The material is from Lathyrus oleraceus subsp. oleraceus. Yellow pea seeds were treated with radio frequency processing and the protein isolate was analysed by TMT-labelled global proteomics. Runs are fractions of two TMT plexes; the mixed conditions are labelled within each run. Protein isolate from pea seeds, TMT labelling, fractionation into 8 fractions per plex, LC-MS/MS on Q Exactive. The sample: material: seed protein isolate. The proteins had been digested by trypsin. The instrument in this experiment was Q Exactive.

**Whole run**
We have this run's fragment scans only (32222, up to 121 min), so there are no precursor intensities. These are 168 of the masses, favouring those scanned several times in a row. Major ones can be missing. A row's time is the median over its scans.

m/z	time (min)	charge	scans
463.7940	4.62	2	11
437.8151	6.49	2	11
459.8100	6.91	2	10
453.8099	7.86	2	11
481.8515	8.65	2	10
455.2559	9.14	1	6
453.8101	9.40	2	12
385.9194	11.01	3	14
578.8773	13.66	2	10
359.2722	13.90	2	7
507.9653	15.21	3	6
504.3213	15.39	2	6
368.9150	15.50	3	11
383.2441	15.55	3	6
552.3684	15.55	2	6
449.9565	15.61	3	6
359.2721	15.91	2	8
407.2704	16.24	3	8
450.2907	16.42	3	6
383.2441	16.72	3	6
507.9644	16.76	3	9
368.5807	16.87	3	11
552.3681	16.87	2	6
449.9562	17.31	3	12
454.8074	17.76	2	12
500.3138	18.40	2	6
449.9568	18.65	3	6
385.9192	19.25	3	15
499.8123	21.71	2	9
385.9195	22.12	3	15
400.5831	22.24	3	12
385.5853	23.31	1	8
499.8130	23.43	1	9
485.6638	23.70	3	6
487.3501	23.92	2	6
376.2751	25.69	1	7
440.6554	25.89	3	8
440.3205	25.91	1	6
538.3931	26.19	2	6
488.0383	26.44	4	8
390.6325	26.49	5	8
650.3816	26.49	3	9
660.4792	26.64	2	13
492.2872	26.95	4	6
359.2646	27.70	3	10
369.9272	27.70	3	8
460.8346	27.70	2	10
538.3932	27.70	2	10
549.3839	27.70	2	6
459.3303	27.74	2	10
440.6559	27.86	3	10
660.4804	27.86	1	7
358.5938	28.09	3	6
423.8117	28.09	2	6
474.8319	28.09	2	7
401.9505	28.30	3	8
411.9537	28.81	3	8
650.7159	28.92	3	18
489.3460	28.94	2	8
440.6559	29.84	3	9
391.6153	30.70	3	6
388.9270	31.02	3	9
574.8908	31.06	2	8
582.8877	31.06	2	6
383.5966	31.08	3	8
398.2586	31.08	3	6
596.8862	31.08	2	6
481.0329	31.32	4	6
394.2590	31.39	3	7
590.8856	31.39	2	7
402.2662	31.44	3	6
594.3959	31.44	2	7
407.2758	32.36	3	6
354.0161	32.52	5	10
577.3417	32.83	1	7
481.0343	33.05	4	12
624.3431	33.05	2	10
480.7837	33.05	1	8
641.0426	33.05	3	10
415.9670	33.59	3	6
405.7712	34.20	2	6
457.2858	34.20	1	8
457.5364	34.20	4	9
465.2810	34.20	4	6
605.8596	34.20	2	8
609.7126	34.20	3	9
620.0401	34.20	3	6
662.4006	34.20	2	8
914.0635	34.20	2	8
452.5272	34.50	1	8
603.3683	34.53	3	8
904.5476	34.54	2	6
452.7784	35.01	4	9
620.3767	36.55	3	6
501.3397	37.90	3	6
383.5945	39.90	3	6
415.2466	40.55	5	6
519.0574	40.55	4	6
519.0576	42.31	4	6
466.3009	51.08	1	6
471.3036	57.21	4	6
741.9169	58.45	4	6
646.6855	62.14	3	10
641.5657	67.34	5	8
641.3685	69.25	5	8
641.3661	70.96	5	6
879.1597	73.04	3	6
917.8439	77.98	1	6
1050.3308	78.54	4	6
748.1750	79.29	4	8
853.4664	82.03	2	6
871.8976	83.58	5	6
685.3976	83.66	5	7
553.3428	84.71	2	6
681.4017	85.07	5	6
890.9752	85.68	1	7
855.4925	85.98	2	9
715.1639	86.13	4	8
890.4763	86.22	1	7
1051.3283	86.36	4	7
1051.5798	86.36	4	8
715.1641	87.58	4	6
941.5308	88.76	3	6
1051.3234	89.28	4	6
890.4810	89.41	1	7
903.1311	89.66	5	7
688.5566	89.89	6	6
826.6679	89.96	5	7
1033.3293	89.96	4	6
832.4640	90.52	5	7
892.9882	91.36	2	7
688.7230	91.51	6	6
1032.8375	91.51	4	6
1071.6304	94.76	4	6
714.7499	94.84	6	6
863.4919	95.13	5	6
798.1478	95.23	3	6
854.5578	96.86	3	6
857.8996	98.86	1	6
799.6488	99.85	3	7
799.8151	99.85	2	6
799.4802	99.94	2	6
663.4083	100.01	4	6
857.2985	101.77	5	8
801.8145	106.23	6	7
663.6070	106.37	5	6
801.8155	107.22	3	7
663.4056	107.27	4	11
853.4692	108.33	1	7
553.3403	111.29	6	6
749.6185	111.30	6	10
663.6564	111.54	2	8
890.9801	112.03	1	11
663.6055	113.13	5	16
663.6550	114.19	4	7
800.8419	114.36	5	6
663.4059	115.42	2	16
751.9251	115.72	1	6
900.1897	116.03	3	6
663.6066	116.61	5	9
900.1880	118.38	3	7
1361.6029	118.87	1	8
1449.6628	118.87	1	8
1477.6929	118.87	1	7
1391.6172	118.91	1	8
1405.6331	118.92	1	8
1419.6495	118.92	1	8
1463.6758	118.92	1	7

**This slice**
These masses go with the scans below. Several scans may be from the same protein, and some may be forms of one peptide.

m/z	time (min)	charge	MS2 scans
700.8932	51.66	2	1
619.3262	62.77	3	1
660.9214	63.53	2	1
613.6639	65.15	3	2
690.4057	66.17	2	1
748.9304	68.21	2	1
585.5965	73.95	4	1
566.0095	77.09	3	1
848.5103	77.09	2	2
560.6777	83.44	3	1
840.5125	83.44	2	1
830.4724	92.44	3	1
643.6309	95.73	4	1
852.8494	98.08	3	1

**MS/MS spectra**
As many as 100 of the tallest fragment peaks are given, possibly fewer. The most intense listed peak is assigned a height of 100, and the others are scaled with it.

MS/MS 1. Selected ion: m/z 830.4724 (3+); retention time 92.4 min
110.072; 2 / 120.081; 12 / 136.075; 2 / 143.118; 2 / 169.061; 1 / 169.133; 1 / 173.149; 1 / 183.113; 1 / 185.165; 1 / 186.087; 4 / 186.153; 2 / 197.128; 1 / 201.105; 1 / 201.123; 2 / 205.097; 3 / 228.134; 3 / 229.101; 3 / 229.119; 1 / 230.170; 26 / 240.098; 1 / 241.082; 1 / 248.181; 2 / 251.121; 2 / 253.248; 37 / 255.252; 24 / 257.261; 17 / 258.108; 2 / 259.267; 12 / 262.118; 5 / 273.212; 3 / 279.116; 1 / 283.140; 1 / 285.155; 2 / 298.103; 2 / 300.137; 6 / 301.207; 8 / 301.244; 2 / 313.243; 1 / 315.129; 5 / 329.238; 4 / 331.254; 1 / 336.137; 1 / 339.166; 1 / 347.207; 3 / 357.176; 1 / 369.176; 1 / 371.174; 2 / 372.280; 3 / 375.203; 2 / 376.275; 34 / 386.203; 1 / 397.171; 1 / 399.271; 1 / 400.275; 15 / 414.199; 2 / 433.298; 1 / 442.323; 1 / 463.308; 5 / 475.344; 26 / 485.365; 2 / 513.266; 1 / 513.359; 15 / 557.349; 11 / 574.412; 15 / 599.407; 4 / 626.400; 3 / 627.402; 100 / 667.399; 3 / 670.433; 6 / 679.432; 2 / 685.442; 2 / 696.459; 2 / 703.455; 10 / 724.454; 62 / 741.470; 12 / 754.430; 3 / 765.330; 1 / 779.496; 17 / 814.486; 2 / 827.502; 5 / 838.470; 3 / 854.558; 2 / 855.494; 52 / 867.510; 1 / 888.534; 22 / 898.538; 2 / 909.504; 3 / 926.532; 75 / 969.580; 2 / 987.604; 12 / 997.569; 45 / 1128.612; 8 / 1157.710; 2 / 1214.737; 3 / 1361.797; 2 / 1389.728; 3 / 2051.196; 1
Best candidate: [TMT6plex]-AVLNPMAAMFGGIVGQEVVK[TMT6plex] [almost certain]
From: E1 ubiquitin-activating enzyme (KIW84_021777, A0A9D4YDA1)
Peak assignments: immonium F = 120.081, int GQ = 186.087, int PM-CO = 201.105, int EV-CO = 201.123, int FG = 205.097, int LN = 228.134, int PM = 229.101, int EV = 229.119, intact tag = 230.170, int QE-H2O = 240.098, int MF-CO = 251.121, int QE = 258.108, int FGG = 262.118, a1 = 273.212, int MF = 279.116, int VGQ = 285.155, int PMA = 300.137, b1 = 301.207, int GQE = 315.129, int MFG = 336.137, int QEV-H2O = 339.166, int QEV = 357.176, int PMAA = 371.174, a2 = 372.280, int FGGI = 375.203, y1 = 376.275, b2 = 400.275, int VGQE = 414.199, y2 = 475.344, a3 = 485.365, b3 = 513.359, y3 = 574.412, a4 = 599.407, b4 = 627.402, y4-H2O = 685.442, a5 = 696.459, y4 = 703.455, b5 = 724.454, y5-NH3 = 814.486, a6 = 827.502, b6-NH3 = 838.470, b6 = 855.494, y6 = 888.534, a7 = 898.538, b7-NH3 = 909.504, b7 = 926.532, a8 = 969.580, y7 = 987.604, b8 = 997.569, b9 = 1128.612, y9 = 1157.710, y10 = 1214.737, y11 = 1361.797, b12 = 1389.728

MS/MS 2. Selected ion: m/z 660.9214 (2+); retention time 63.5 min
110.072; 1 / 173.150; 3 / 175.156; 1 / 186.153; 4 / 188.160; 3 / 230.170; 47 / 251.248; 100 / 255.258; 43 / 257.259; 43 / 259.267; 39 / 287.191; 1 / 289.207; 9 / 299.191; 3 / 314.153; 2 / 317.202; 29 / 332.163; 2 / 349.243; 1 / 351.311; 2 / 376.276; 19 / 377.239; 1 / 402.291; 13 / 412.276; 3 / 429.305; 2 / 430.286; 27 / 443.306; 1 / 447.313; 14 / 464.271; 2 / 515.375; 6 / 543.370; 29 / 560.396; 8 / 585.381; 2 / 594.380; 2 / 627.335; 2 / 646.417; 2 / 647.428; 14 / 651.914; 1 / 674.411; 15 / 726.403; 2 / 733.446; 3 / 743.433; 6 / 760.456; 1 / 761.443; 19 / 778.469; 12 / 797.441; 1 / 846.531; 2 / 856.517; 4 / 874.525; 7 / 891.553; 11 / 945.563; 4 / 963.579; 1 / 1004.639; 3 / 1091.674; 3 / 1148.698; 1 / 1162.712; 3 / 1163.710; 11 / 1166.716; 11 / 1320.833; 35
Best candidate: [TMT6plex]-SILMSLAK[TMT6plex] [almost certain]
From: Water stress and hypersensitive response domain-containing protein (KIW84_045346, A0A9D5AWM0)
Peak assignments: intact tag = 230.170, a1 = 289.207, int LMS-H2O = 314.153, b1 = 317.202, int LMS = 332.163, y1 = 376.276, a2 = 402.291, b2-H2O = 412.276, y2-H2O = 429.305, b2 = 430.286, y2 = 447.313, a3 = 515.375, b3 = 543.370, y3 = 560.396, a4 = 646.417, y4 = 647.428, precursor-H2O++ = 651.914, b4 = 674.411, a5 = 733.446, b5-H2O = 743.433, y5-H2O = 760.456, b5 = 761.443, y5 = 778.469, a6 = 846.531, b6-H2O = 856.517, b6 = 874.525, y6 = 891.553, b7 = 945.563, y7 = 1004.639, precursor = 1320.833

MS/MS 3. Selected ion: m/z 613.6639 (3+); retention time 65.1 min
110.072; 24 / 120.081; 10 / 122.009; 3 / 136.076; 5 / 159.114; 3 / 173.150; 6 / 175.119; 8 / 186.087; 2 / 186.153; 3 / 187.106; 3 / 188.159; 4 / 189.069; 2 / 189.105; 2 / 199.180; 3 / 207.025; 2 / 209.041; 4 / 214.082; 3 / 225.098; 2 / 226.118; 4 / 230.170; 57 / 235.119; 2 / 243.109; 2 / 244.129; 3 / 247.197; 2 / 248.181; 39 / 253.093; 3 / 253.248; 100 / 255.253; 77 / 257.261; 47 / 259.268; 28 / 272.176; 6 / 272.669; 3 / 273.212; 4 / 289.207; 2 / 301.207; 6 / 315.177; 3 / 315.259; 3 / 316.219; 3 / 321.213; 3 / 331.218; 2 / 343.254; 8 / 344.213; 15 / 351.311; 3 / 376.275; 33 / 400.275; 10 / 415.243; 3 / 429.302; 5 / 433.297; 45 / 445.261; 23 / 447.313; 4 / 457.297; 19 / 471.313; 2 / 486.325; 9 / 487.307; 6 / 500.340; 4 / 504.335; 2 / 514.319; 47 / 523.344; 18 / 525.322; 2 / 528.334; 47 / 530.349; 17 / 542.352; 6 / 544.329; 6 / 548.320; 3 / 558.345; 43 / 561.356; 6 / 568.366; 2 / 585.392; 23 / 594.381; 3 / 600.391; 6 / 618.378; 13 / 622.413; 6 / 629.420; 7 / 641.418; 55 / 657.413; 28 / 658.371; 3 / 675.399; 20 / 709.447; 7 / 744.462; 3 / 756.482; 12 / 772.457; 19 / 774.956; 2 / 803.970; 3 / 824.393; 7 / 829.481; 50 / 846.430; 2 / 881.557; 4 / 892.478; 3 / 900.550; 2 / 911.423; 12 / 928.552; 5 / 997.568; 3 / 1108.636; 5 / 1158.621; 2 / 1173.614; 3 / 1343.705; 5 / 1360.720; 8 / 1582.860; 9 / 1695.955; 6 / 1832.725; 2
Best candidate: [+229.1629]-NLALMGVSC[+45.9877]GGQGK[+229.1629] [highly likely]
From: E1 ubiquitin-activating enzyme (KIW84_021777, A0A9D4YDA1)
Peak assignments: int GVS-H2O = 226.118, intact tag = 230.170, int GGQ = 243.109, int GVS = 244.129, y3-NH3++ = 272.669, a1 = 316.219, b1 = 344.213, y1 = 376.275, a2 = 429.302, y2 = 433.297, b2 = 457.297, a3 = 500.340, b3 = 528.334, y3-NH3 = 544.329, y3 = 561.356, y4 = 618.378, b4 = 641.418, y5-NH3 = 658.371, y5 = 675.399, a5 = 744.462, b5 = 772.457, y6 = 824.393, b6 = 829.481, a7 = 900.550, y7 = 911.423, b7 = 928.552, b8-H2O = 997.568

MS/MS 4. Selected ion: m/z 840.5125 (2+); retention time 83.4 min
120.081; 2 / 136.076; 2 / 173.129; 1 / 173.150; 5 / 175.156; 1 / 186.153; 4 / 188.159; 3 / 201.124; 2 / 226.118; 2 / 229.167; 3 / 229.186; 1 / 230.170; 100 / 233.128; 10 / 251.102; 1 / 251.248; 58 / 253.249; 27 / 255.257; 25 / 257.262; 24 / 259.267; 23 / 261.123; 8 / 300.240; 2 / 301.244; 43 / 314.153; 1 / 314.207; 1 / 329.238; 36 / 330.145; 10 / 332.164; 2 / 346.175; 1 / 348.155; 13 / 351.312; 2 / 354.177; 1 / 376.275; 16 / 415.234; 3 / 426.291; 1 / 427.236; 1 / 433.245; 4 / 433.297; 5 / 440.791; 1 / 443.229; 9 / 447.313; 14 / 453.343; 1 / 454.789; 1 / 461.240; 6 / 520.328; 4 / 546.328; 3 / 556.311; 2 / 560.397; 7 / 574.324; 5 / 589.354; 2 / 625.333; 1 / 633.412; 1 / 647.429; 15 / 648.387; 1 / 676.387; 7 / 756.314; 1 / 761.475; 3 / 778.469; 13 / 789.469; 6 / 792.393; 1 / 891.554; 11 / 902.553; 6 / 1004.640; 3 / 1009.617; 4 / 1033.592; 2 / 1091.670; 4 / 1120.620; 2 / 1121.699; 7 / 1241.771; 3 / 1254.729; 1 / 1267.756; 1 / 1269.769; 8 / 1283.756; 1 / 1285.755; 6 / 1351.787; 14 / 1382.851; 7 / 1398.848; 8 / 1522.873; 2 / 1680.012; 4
Relative to scan 2, the neutral mass is about 359.18 Da heavier. The peaks in common include that scan's y1, y2, y3, y4, y5, y6 and y7. Moved by the same mass: scan 2's b1 to 676.387 (b4 here), b2 to 789.469 (b5 here), b3 to 902.553 (b6 here), b4 to 1033.592 (b7 here), b5 to 1120.620 (b8 here).
Best candidate: [TMT6plex]-VPYSILMSLAK[TMT6plex] [almost certain]
From: Water stress and hypersensitive response domain-containing protein (KIW84_045346, A0A9D5AWM0)
Peak assignments: immonium Y = 136.076, intact tag = 230.170, a1 = 301.244, int LMS-H2O = 314.153, int SIL = 314.207, b1 = 329.238, int PYS-H2O = 330.145, int LMS = 332.164, int PYS = 348.155, y1 = 376.275, b2 = 426.291, y2 = 447.313, int PYSI = 461.240, y3 = 560.397, int PYSIL = 574.324, b3 = 589.354, y4 = 647.429, a4 = 648.387, b4 = 676.387, a5 = 761.475, y5 = 778.469, b5 = 789.469, y6 = 891.554, b6 = 902.553, y7 = 1004.640, b7 = 1033.592, y8 = 1091.670, b8 = 1120.620, y9 = 1254.729, y10 = 1351.787, precursor = 1680.012

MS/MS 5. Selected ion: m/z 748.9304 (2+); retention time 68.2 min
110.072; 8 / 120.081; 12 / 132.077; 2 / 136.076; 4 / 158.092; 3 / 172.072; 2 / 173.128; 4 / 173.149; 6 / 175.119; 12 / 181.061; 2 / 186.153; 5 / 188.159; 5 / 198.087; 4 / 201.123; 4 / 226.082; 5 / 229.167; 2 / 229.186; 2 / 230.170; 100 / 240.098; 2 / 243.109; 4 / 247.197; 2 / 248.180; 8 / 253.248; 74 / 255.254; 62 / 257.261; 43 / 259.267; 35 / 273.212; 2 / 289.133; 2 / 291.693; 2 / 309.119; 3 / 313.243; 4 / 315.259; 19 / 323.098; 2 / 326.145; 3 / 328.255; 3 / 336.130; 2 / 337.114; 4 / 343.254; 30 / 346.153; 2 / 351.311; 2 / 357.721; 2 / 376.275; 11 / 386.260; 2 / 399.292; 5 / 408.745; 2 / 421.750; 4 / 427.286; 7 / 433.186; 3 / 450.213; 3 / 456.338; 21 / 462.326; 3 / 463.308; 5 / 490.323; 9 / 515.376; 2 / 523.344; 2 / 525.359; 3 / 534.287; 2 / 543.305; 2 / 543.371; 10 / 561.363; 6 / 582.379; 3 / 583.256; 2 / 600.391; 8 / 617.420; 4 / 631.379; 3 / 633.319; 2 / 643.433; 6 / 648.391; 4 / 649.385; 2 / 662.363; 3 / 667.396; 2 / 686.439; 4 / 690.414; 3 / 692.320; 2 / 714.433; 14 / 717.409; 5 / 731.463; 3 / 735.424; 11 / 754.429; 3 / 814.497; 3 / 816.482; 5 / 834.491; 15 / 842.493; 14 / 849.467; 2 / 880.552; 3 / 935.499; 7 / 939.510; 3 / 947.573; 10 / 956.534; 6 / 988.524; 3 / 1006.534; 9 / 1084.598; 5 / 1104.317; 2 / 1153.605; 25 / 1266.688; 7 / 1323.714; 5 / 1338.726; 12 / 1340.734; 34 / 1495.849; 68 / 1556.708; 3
Best candidate: [TMT6plex]-LFASSVLVSGMR via the M+1 peak [almost certain]
From: E1 ubiquitin-activating enzyme (KIW84_021777, A0A9D4YDA1)
Peak assignments: immonium F = 120.081, y1-NH3 = 158.092, y1 = 175.119, intact tag = 230.170, y2-NH3 = 289.133, a1 = 315.259, b1 = 343.254, y3-NH3 = 346.153, y4-NH3 = 433.186, y4 = 450.213, a2 = 462.326, b2 = 490.323, b3 = 561.363, b4 = 648.391, y6 = 662.363, b5-H2O = 717.409, b5 = 735.424, b6-H2O = 816.482, b6 = 834.491, y9 = 935.499, b7 = 947.573, y10-H2O = 988.524, y10 = 1006.534, y11 = 1153.605, precursor = 1495.849

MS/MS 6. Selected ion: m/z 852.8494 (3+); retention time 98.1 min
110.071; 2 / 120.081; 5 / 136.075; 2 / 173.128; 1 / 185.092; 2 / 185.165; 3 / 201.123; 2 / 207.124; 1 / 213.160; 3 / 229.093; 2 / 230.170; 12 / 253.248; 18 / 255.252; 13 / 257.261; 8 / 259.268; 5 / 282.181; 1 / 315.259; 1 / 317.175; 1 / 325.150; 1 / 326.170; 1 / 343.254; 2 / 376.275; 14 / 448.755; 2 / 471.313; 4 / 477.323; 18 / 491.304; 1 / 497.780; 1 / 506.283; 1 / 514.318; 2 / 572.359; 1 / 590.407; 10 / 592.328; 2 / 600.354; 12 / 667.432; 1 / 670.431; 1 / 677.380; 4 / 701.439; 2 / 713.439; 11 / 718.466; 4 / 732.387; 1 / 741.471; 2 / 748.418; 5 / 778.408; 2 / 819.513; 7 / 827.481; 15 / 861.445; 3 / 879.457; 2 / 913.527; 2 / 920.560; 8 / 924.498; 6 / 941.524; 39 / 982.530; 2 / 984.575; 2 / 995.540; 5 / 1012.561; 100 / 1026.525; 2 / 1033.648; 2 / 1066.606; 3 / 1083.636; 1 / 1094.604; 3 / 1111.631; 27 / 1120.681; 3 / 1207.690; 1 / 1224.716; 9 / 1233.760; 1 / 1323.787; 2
Best candidate: [TMT6plex]-LQELNNAVLVLSLTTQLTK[TMT6plex] [almost certain]
From: E1 ubiquitin-activating enzyme (KIW84_021777, A0A9D4YDA1)
Peak assignments: int LS-CO = 173.128, int VL-CO = 185.165, int LS = 201.123, int VL = 213.160, int NN = 229.093, intact tag = 230.170, a1 = 315.259, b1 = 343.254, y1 = 376.275, b2 = 471.313, y2 = 477.323, a3 = 572.359, y3 = 590.407, b3 = 600.354, y4-NH3 = 701.439, b4 = 713.439, y4 = 718.466, y5 = 819.513, b5 = 827.481, a6 = 913.527, y6 = 920.560, b6-NH3 = 924.498, b6 = 941.524, b7-NH3 = 995.540, b7 = 1012.561, y7 = 1033.648, a8 = 1083.636, b8-NH3 = 1094.604, b8 = 1111.631, y8 = 1120.681, b9-NH3 = 1207.690, b9 = 1224.716, y9 = 1233.760, b10 = 1323.787

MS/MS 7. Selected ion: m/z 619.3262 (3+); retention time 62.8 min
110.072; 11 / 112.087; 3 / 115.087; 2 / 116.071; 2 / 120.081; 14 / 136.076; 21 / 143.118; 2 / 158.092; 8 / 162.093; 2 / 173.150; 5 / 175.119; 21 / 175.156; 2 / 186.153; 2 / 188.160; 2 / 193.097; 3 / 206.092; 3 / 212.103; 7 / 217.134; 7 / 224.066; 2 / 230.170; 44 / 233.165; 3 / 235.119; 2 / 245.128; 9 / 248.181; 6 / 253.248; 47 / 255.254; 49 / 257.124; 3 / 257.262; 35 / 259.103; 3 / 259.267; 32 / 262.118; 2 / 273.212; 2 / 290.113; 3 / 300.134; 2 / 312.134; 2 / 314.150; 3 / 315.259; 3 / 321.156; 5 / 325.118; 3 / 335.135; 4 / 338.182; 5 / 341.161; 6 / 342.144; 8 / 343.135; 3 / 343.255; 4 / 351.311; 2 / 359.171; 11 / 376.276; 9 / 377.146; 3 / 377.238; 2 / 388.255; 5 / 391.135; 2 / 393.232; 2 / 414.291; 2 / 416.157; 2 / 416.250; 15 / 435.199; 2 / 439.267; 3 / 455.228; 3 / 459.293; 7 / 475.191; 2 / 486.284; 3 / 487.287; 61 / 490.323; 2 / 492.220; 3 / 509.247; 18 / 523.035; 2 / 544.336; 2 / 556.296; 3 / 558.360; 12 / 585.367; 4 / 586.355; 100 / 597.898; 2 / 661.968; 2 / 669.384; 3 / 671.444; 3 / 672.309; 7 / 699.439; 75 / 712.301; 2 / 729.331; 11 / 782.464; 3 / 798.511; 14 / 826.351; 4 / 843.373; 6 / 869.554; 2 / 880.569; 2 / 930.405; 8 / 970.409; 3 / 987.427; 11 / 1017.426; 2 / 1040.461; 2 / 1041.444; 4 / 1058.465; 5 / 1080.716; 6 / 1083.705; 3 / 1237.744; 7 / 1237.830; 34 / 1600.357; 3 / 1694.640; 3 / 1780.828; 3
Best candidate: [TMT6plex]-WAVLVAGSNGYGNYR [almost certain]
From: Legumain prodomain domain-containing protein (KIW84_042150, A0A9D4XBT9)
Peak assignments: immonium R-NH3 = 112.087, immonium Y = 136.076, y1-NH3 = 158.092, y1 = 175.119, intact tag = 230.170, int GSN = 259.103, y2-NH3 = 321.156, int NGY = 335.135, y2 = 338.182, a1 = 388.255, b1 = 416.250, y3-NH3 = 435.199, a2 = 459.293, b2 = 487.287, y4-NH3 = 492.220, y4 = 509.247, a3 = 558.360, b3 = 586.355, a4 = 671.444, y5 = 672.309, b4 = 699.439, y6-NH3 = 712.301, y6 = 729.331, b5 = 798.511, y7-NH3 = 826.351, y7 = 843.373, y8 = 930.405, y9-NH3 = 970.409, y9 = 987.427, y10-H2O = 1040.461, y10-NH3 = 1041.444, y10 = 1058.465

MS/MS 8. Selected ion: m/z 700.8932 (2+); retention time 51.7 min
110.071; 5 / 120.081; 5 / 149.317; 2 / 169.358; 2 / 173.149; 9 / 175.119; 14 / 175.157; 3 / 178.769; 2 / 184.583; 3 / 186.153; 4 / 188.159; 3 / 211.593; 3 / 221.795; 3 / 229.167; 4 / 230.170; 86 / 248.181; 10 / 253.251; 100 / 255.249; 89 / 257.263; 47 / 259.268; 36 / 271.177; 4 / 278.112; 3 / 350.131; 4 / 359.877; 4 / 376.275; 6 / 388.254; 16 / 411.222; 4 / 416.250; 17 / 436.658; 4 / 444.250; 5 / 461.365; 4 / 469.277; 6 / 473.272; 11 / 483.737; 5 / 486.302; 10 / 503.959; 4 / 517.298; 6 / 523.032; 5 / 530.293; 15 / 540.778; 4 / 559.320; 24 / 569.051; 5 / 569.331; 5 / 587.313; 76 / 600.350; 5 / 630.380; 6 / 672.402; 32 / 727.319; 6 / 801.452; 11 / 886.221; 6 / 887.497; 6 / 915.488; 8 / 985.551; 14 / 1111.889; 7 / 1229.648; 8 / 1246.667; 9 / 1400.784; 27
Best candidate: [TMT6plex]-WTLGNNPTLR [highly likely]
From: a variant or close relative of E1 ubiquitin-activating enzyme (KIW84_021777, A0A9D4YDA1)
Peak assignments: y1 = 175.119, intact tag = 230.170, y2-NH3 = 271.177, a1 = 388.254, b1 = 416.250, y4-NH3 = 469.277, y4 = 486.302, b2 = 517.298, y5 = 600.350, b3 = 630.380, b5 = 801.452, a6 = 887.497, b6 = 915.488, y9 = 985.551, precursor = 1400.784

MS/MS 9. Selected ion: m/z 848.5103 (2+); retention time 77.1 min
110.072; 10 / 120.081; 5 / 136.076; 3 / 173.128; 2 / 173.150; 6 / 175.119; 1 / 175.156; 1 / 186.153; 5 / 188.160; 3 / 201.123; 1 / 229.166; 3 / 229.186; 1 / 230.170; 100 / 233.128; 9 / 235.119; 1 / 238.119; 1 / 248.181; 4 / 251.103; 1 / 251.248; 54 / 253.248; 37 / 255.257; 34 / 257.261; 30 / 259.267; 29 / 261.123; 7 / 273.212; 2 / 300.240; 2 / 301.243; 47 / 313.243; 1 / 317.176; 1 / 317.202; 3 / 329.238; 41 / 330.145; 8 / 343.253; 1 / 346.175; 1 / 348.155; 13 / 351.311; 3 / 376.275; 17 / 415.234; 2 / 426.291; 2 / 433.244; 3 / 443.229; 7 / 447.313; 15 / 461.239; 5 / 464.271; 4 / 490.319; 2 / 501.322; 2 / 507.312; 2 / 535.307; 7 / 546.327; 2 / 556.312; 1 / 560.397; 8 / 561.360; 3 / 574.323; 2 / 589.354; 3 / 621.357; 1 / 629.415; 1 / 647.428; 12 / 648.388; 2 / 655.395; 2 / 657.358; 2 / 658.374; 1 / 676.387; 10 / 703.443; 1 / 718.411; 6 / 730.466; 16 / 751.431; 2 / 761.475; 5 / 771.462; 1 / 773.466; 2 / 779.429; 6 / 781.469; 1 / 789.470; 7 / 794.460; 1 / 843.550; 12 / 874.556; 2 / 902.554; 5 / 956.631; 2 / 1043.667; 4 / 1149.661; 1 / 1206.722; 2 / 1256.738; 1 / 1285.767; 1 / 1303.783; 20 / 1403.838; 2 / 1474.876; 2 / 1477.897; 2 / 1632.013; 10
Against scan 4, the neutral mass is about 16.00 Da heavier. The peaks in common include that scan's b3, b4, b5, b6, y1, y2, y3 and y4. Shifted by that mass: scan 4's y5 to 794.460.
Best candidate: [TMT6plex]-VPYSILM[Oxidation]SLAK[TMT6plex] [almost certain]
From: Water stress and hypersensitive response domain-containing protein (KIW84_045346, A0A9D5AWM0)
Peak assignments: immonium Y = 136.076, intact tag = 230.170, a1 = 301.243, b1 = 329.238, int PYS-H2O = 330.145, int PYS = 348.155, y1 = 376.275, b2 = 426.291, y2 = 447.313, int PYSI = 461.239, y3 = 560.397, a3 = 561.360, int PYSIL = 574.323, b3 = 589.354, y4-H2O = 629.415, y4 = 647.428, a4 = 648.388, b4-H2O = 658.374, b4 = 676.387, y5-CH4SO = 730.466, a5 = 761.475, b5-H2O = 771.462, b5 = 789.470, y5 = 794.460, y6-CH4SO = 843.550, a6 = 874.556, b6 = 902.554, y7-CH4SO = 956.631, y8-CH4SO = 1043.667, y9-CH4SO = 1206.722, b10-CH4SO = 1256.738, y10-CH4SO = 1303.783

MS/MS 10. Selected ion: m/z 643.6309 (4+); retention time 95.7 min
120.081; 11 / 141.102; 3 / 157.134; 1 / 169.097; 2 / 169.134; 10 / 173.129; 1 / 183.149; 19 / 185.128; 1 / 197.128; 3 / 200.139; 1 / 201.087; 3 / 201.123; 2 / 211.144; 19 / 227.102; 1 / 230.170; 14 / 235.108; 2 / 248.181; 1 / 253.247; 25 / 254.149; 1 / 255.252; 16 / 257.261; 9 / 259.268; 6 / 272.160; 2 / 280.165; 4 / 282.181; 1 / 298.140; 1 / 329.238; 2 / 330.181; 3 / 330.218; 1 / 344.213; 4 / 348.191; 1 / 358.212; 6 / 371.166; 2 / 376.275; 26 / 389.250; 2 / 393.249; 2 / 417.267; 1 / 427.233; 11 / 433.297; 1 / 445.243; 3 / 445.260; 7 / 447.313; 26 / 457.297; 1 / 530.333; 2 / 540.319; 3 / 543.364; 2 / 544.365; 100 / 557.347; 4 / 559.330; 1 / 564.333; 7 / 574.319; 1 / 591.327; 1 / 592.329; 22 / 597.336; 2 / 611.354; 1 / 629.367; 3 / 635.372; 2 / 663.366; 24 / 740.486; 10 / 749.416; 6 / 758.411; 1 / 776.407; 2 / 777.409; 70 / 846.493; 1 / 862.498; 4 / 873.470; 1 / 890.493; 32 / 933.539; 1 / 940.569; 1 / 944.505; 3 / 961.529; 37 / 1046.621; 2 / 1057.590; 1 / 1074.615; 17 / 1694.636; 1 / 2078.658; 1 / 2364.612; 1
Best candidate: [TMT6plex]-NTFANLALPLFSIAEPVPAK[TMT6plex] [almost certain]
From: E1 ubiquitin-activating enzyme (KIW84_021777, A0A9D4YDA1)
Peak assignments: immonium F = 120.081, int PA-CO = 141.102, int LA-CO = 157.134, int PA = 169.097, int PV-CO = 169.134, int SI-CO = 173.129, int LP-CO = 183.149, int LA = 185.128, int PV = 197.128, int AE = 201.087, int SI = 201.123, int LP = 211.144, int EP = 227.102, intact tag = 230.170, int FS = 235.108, int SIA-H2O = 254.149, int SIA = 272.160, int ALP = 282.181, int AEP = 298.140, int LFS-H2O = 330.181, b1 = 344.213, int LFS = 348.191, int PLF = 358.212, y1 = 376.275, a2 = 417.267, int PLFS = 445.243, b2 = 445.260, y2 = 447.313, y3 = 544.365, a3 = 564.333, b3-H2O = 574.319, b3 = 592.329, int PLFSIA = 629.367, y10-H2O++ = 635.372, b4 = 663.366, y5 = 740.486, a5 = 749.416, b5 = 777.409, a6 = 862.498, b6-NH3 = 873.470, b6 = 890.493, a7 = 933.539, y7 = 940.569, b7-NH3 = 944.505, b7 = 961.529, a8 = 1046.621, b8-NH3 = 1057.590, b8 = 1074.615

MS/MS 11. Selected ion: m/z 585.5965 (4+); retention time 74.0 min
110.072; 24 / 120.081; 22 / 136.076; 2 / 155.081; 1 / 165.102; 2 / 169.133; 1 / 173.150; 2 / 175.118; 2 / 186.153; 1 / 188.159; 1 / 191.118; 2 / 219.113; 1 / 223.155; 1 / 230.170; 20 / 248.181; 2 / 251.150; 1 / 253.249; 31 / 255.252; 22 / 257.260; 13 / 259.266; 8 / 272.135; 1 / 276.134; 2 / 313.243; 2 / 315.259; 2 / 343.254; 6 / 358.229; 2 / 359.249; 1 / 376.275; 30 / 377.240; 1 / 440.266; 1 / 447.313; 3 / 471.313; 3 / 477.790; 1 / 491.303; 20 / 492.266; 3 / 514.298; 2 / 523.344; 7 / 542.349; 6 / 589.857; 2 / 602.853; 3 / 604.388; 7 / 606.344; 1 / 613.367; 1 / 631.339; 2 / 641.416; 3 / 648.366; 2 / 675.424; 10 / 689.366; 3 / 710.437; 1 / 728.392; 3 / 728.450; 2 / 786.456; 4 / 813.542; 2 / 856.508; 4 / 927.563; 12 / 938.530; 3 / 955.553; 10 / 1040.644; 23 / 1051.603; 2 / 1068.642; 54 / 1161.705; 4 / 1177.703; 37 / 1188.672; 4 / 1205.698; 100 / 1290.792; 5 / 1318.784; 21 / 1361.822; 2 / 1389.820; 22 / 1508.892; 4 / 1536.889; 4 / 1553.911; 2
Best candidate: [TMT6plex]-FDRPPLLHLAFQALDK[TMT6plex] [almost certain]
From: E1 ubiquitin-activating enzyme (KIW84_021777, A0A9D4YDA1)
Peak assignments: immonium H = 110.072, immonium F = 120.081, int AF-CO = 191.118, int AF = 219.113, int LH-CO = 223.155, intact tag = 230.170, int LH = 251.150, int DR = 272.135, int FQ = 276.134, y1-NH3 = 359.249, y1 = 376.275, b1 = 377.240, b9+++ = 440.266, y2 = 491.303, b2 = 492.266, y3 = 604.388, b3-NH3 = 631.339, b3 = 648.366, y4 = 675.424, b4-NH3 = 728.392, y5-NH3 = 786.456, a6 = 927.563, b6-NH3 = 938.530, b6 = 955.553, a7 = 1040.644, b7 = 1068.642, a8 = 1177.703, b8-NH3 = 1188.672, b8 = 1205.698, a9 = 1290.792, b9 = 1318.784, a10 = 1361.822, b10 = 1389.820, a11 = 1508.892, b11 = 1536.889

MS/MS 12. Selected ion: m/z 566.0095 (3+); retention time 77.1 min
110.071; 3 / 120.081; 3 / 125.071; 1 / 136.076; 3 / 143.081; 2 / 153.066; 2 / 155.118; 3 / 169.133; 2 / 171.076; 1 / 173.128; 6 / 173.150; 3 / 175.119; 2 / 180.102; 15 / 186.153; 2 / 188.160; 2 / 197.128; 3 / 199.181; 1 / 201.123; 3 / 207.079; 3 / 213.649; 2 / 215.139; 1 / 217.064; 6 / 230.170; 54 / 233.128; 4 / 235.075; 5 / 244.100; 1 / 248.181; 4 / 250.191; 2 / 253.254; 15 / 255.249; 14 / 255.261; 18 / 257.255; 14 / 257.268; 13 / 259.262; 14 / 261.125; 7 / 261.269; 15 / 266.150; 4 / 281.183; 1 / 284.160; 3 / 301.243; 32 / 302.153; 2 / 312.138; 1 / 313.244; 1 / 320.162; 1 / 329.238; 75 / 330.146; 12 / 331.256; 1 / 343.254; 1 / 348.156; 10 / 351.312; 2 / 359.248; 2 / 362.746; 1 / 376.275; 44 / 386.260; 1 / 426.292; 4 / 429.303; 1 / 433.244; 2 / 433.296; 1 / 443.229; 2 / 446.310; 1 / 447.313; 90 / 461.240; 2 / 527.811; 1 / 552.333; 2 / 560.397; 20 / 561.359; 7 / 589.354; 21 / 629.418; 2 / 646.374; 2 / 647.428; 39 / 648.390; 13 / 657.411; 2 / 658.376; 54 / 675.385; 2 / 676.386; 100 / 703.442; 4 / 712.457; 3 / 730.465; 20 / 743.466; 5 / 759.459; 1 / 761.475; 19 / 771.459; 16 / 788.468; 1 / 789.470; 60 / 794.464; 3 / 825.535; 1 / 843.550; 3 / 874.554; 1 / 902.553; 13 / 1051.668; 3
Same neutral mass as scan 9, in a different charge state and at about the same time. Shared peaks include that scan's b4, b5, b6, y1, y2, y3, y4 and y5.
Best candidate: [TMT6plex]-VPYSILM[Oxidation]SLAK[TMT6plex] [almost certain]
From: Water stress and hypersensitive response domain-containing protein (KIW84_045346, A0A9D5AWM0)
Peak assignments: immonium Y = 136.076, int SI-CO = 173.128, int SI = 201.123, int M[Oxidation]S-CO = 207.079, int M[Oxidation]S-H2O = 217.064, intact tag = 230.170, int PY-CO = 233.128, int M[Oxidation]S = 235.075, int PY = 261.125, a1 = 301.243, b1 = 329.238, int PYS-H2O = 330.146, int PYS = 348.156, y1-NH3 = 359.248, y1 = 376.275, b2 = 426.292, y2-H2O = 429.303, y2 = 447.313, int PYSI = 461.240, y3 = 560.397, a3 = 561.359, b3 = 589.354, y4-H2O = 629.418, y4 = 647.428, a4 = 648.390, b4-H2O = 658.376, y10-H2O++ = 675.385, b4 = 676.386, y5-CH4SO = 730.465, a5 = 761.475, b5-H2O = 771.459, b5 = 789.470, y5 = 794.464, y6-CH4SO = 843.550, a6 = 874.554, b6 = 902.553

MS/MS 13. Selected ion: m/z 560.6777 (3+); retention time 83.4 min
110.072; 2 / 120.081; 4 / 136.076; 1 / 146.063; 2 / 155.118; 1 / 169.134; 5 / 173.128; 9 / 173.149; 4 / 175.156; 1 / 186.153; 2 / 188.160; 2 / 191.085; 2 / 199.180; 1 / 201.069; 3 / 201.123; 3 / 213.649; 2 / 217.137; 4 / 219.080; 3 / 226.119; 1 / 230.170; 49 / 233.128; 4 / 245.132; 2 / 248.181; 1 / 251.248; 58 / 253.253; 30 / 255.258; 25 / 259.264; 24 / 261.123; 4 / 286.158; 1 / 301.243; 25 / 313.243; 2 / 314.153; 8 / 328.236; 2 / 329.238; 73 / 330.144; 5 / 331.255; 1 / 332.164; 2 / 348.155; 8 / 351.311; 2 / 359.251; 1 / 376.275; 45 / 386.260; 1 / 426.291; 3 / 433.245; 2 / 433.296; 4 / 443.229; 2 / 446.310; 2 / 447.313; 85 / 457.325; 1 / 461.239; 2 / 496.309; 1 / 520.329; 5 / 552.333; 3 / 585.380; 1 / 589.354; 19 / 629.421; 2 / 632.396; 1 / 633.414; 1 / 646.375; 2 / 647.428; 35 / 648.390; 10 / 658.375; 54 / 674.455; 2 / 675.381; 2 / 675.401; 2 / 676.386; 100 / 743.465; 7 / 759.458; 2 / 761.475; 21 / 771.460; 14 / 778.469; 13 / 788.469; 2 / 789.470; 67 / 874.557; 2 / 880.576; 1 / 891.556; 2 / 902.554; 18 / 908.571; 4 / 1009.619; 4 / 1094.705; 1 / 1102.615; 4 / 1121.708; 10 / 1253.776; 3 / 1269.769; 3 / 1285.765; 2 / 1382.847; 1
Same neutral mass as scan 4, in a different charge state and at about the same time. The peaks in common include that scan's b4, b5, b6, y1, y2, y4, y5 and y6.
Best candidate: [TMT6plex]-VPYSILMSLAK[TMT6plex] [almost certain]
From: Water stress and hypersensitive response domain-containing protein (KIW84_045346, A0A9D5AWM0)
Peak assignments: immonium Y = 136.076, int SI-CO = 173.128, int MS-CO = 191.085, int MS-H2O = 201.069, int SI = 201.123, int LM-CO = 217.137, int MS = 219.080, intact tag = 230.170, int PY-CO = 233.128, int LM = 245.132, int PY = 261.123, a1 = 301.243, int LMS-H2O = 314.153, b1 = 329.238, int PYS-H2O = 330.144, int LMS = 332.164, int PYS = 348.155, y1-NH3 = 359.251, y1 = 376.275, b2 = 426.291, y2 = 447.313, int PYSI = 461.239, b3 = 589.354, y4-H2O = 629.421, y4 = 647.428, a4 = 648.390, b4-H2O = 658.375, b4 = 676.386, a5 = 761.475, b5-H2O = 771.460, y5 = 778.469, b5 = 789.470, a6 = 874.557, y6 = 891.556, b6 = 902.554, b8-H2O = 1102.615

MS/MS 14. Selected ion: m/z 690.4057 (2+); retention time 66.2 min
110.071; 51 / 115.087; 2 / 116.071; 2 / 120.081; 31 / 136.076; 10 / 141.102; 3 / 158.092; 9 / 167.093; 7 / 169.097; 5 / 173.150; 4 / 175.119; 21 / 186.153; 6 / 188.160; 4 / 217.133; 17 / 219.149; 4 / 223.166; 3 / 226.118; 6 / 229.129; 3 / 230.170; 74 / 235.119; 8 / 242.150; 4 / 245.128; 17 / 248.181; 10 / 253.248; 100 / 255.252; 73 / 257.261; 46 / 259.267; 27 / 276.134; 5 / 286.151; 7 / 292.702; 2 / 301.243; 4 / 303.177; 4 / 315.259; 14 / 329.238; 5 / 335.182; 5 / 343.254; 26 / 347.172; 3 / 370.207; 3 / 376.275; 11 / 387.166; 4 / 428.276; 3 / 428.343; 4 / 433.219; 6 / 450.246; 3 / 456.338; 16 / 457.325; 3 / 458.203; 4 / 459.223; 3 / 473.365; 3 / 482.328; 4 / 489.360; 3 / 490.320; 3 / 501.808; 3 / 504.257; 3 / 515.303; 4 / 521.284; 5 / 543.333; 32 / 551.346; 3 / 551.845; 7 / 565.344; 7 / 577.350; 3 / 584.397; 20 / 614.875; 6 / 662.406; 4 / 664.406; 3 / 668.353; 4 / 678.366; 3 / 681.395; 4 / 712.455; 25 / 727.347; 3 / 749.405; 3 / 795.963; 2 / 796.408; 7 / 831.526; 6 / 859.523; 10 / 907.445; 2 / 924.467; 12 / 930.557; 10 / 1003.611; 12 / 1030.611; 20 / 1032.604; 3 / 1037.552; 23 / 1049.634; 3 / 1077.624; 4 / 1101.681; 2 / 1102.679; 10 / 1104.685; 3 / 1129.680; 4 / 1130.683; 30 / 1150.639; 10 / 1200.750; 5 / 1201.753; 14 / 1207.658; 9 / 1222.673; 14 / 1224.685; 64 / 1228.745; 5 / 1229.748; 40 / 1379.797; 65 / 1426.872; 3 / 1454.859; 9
Best candidate: [TMT6plex]-LLQQFAFGAR [almost certain]
From: E1 ubiquitin-activating enzyme (KIW84_021777, A0A9D4YDA1)
Peak assignments: immonium F = 120.081, y1-NH3 = 158.092, y1 = 175.119, y2-NH3 = 229.129, intact tag = 230.170, int AFG = 276.134, y3-NH3 = 286.151, y3 = 303.177, a1 = 315.259, b1 = 343.254, int QFA = 347.172, int LQQ = 370.207, a2 = 428.343, y4-NH3 = 433.219, y4 = 450.246, b2 = 456.338, y5-NH3 = 504.257, y5 = 521.284, b3 = 584.397, y6 = 668.353, precursor-H2O++ = 681.395, b4 = 712.455, y7 = 796.408, a5 = 831.526, b5 = 859.523, y8-NH3 = 907.445, y8 = 924.467, b6 = 930.557, y9 = 1037.552, a7 = 1049.634, b7 = 1077.624, precursor = 1379.797

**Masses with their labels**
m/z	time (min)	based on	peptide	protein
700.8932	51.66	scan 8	[TMT6plex]-WTLGNNPTLR	a variant or close relative of E1 ubiquitin-activating enzyme (A0A9D4YDA1)
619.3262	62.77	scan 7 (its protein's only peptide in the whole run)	[TMT6plex]-WAVLVAGSNGYGNYR	Legumain prodomain domain-containing protein (A0A9D4XBT9) (rests on one peptide)
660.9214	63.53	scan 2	[TMT6plex]-SILMSLAK[TMT6plex]	Water stress and hypersensitive response domain-containing protein (A0A9D5AWM0)
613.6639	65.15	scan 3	[+229.1629]-NLALMGVSC[+45.9877]GGQGK[+229.1629]	E1 ubiquitin-activating enzyme (A0A9D4YDA1)
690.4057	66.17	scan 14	[TMT6plex]-LLQQFAFGAR	E1 ubiquitin-activating enzyme (A0A9D4YDA1)
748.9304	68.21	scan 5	[TMT6plex]-LFASSVLVSGMR via the M+1 peak	E1 ubiquitin-activating enzyme (A0A9D4YDA1)
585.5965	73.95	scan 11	[TMT6plex]-FDRPPLLHLAFQALDK[TMT6plex]	E1 ubiquitin-activating enzyme (A0A9D4YDA1)
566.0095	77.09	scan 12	[TMT6plex]-VPYSILM[Oxidation]SLAK[TMT6plex]	Water stress and hypersensitive response domain-containing protein (A0A9D5AWM0)
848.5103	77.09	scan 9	[TMT6plex]-VPYSILM[Oxidation]SLAK[TMT6plex]	Water stress and hypersensitive response domain-containing protein (A0A9D5AWM0)
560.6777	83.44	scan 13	[TMT6plex]-VPYSILMSLAK[TMT6plex]	Water stress and hypersensitive response domain-containing protein (A0A9D5AWM0)
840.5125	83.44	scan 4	[TMT6plex]-VPYSILMSLAK[TMT6plex]	Water stress and hypersensitive response domain-containing protein (A0A9D5AWM0)
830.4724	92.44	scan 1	[TMT6plex]-AVLNPMAAMFGGIVGQEVVK[TMT6plex]	E1 ubiquitin-activating enzyme (A0A9D4YDA1)
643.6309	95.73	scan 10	[TMT6plex]-NTFANLALPLFSIAEPVPAK[TMT6plex]	E1 ubiquitin-activating enzyme (A0A9D4YDA1)
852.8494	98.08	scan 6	[TMT6plex]-LQELNNAVLVLSLTTQLTK[TMT6plex]	E1 ubiquitin-activating enzyme (A0A9D4YDA1)

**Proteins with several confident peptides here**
- Scans 1, 3, 5, 6, 8, 10, 11 and 14: 8 peptides of E1 ubiquitin-activating enzyme (KIW84_021777, A0A9D4YDA1) or of its close relatives.
- Scans 2, 4, 9, 12 and 13: 2 peptides of Water stress and hypersensitive response domain-containing protein (KIW84_045346, A0A9D5AWM0). These scans cover residues 96-106 of its 148 residues.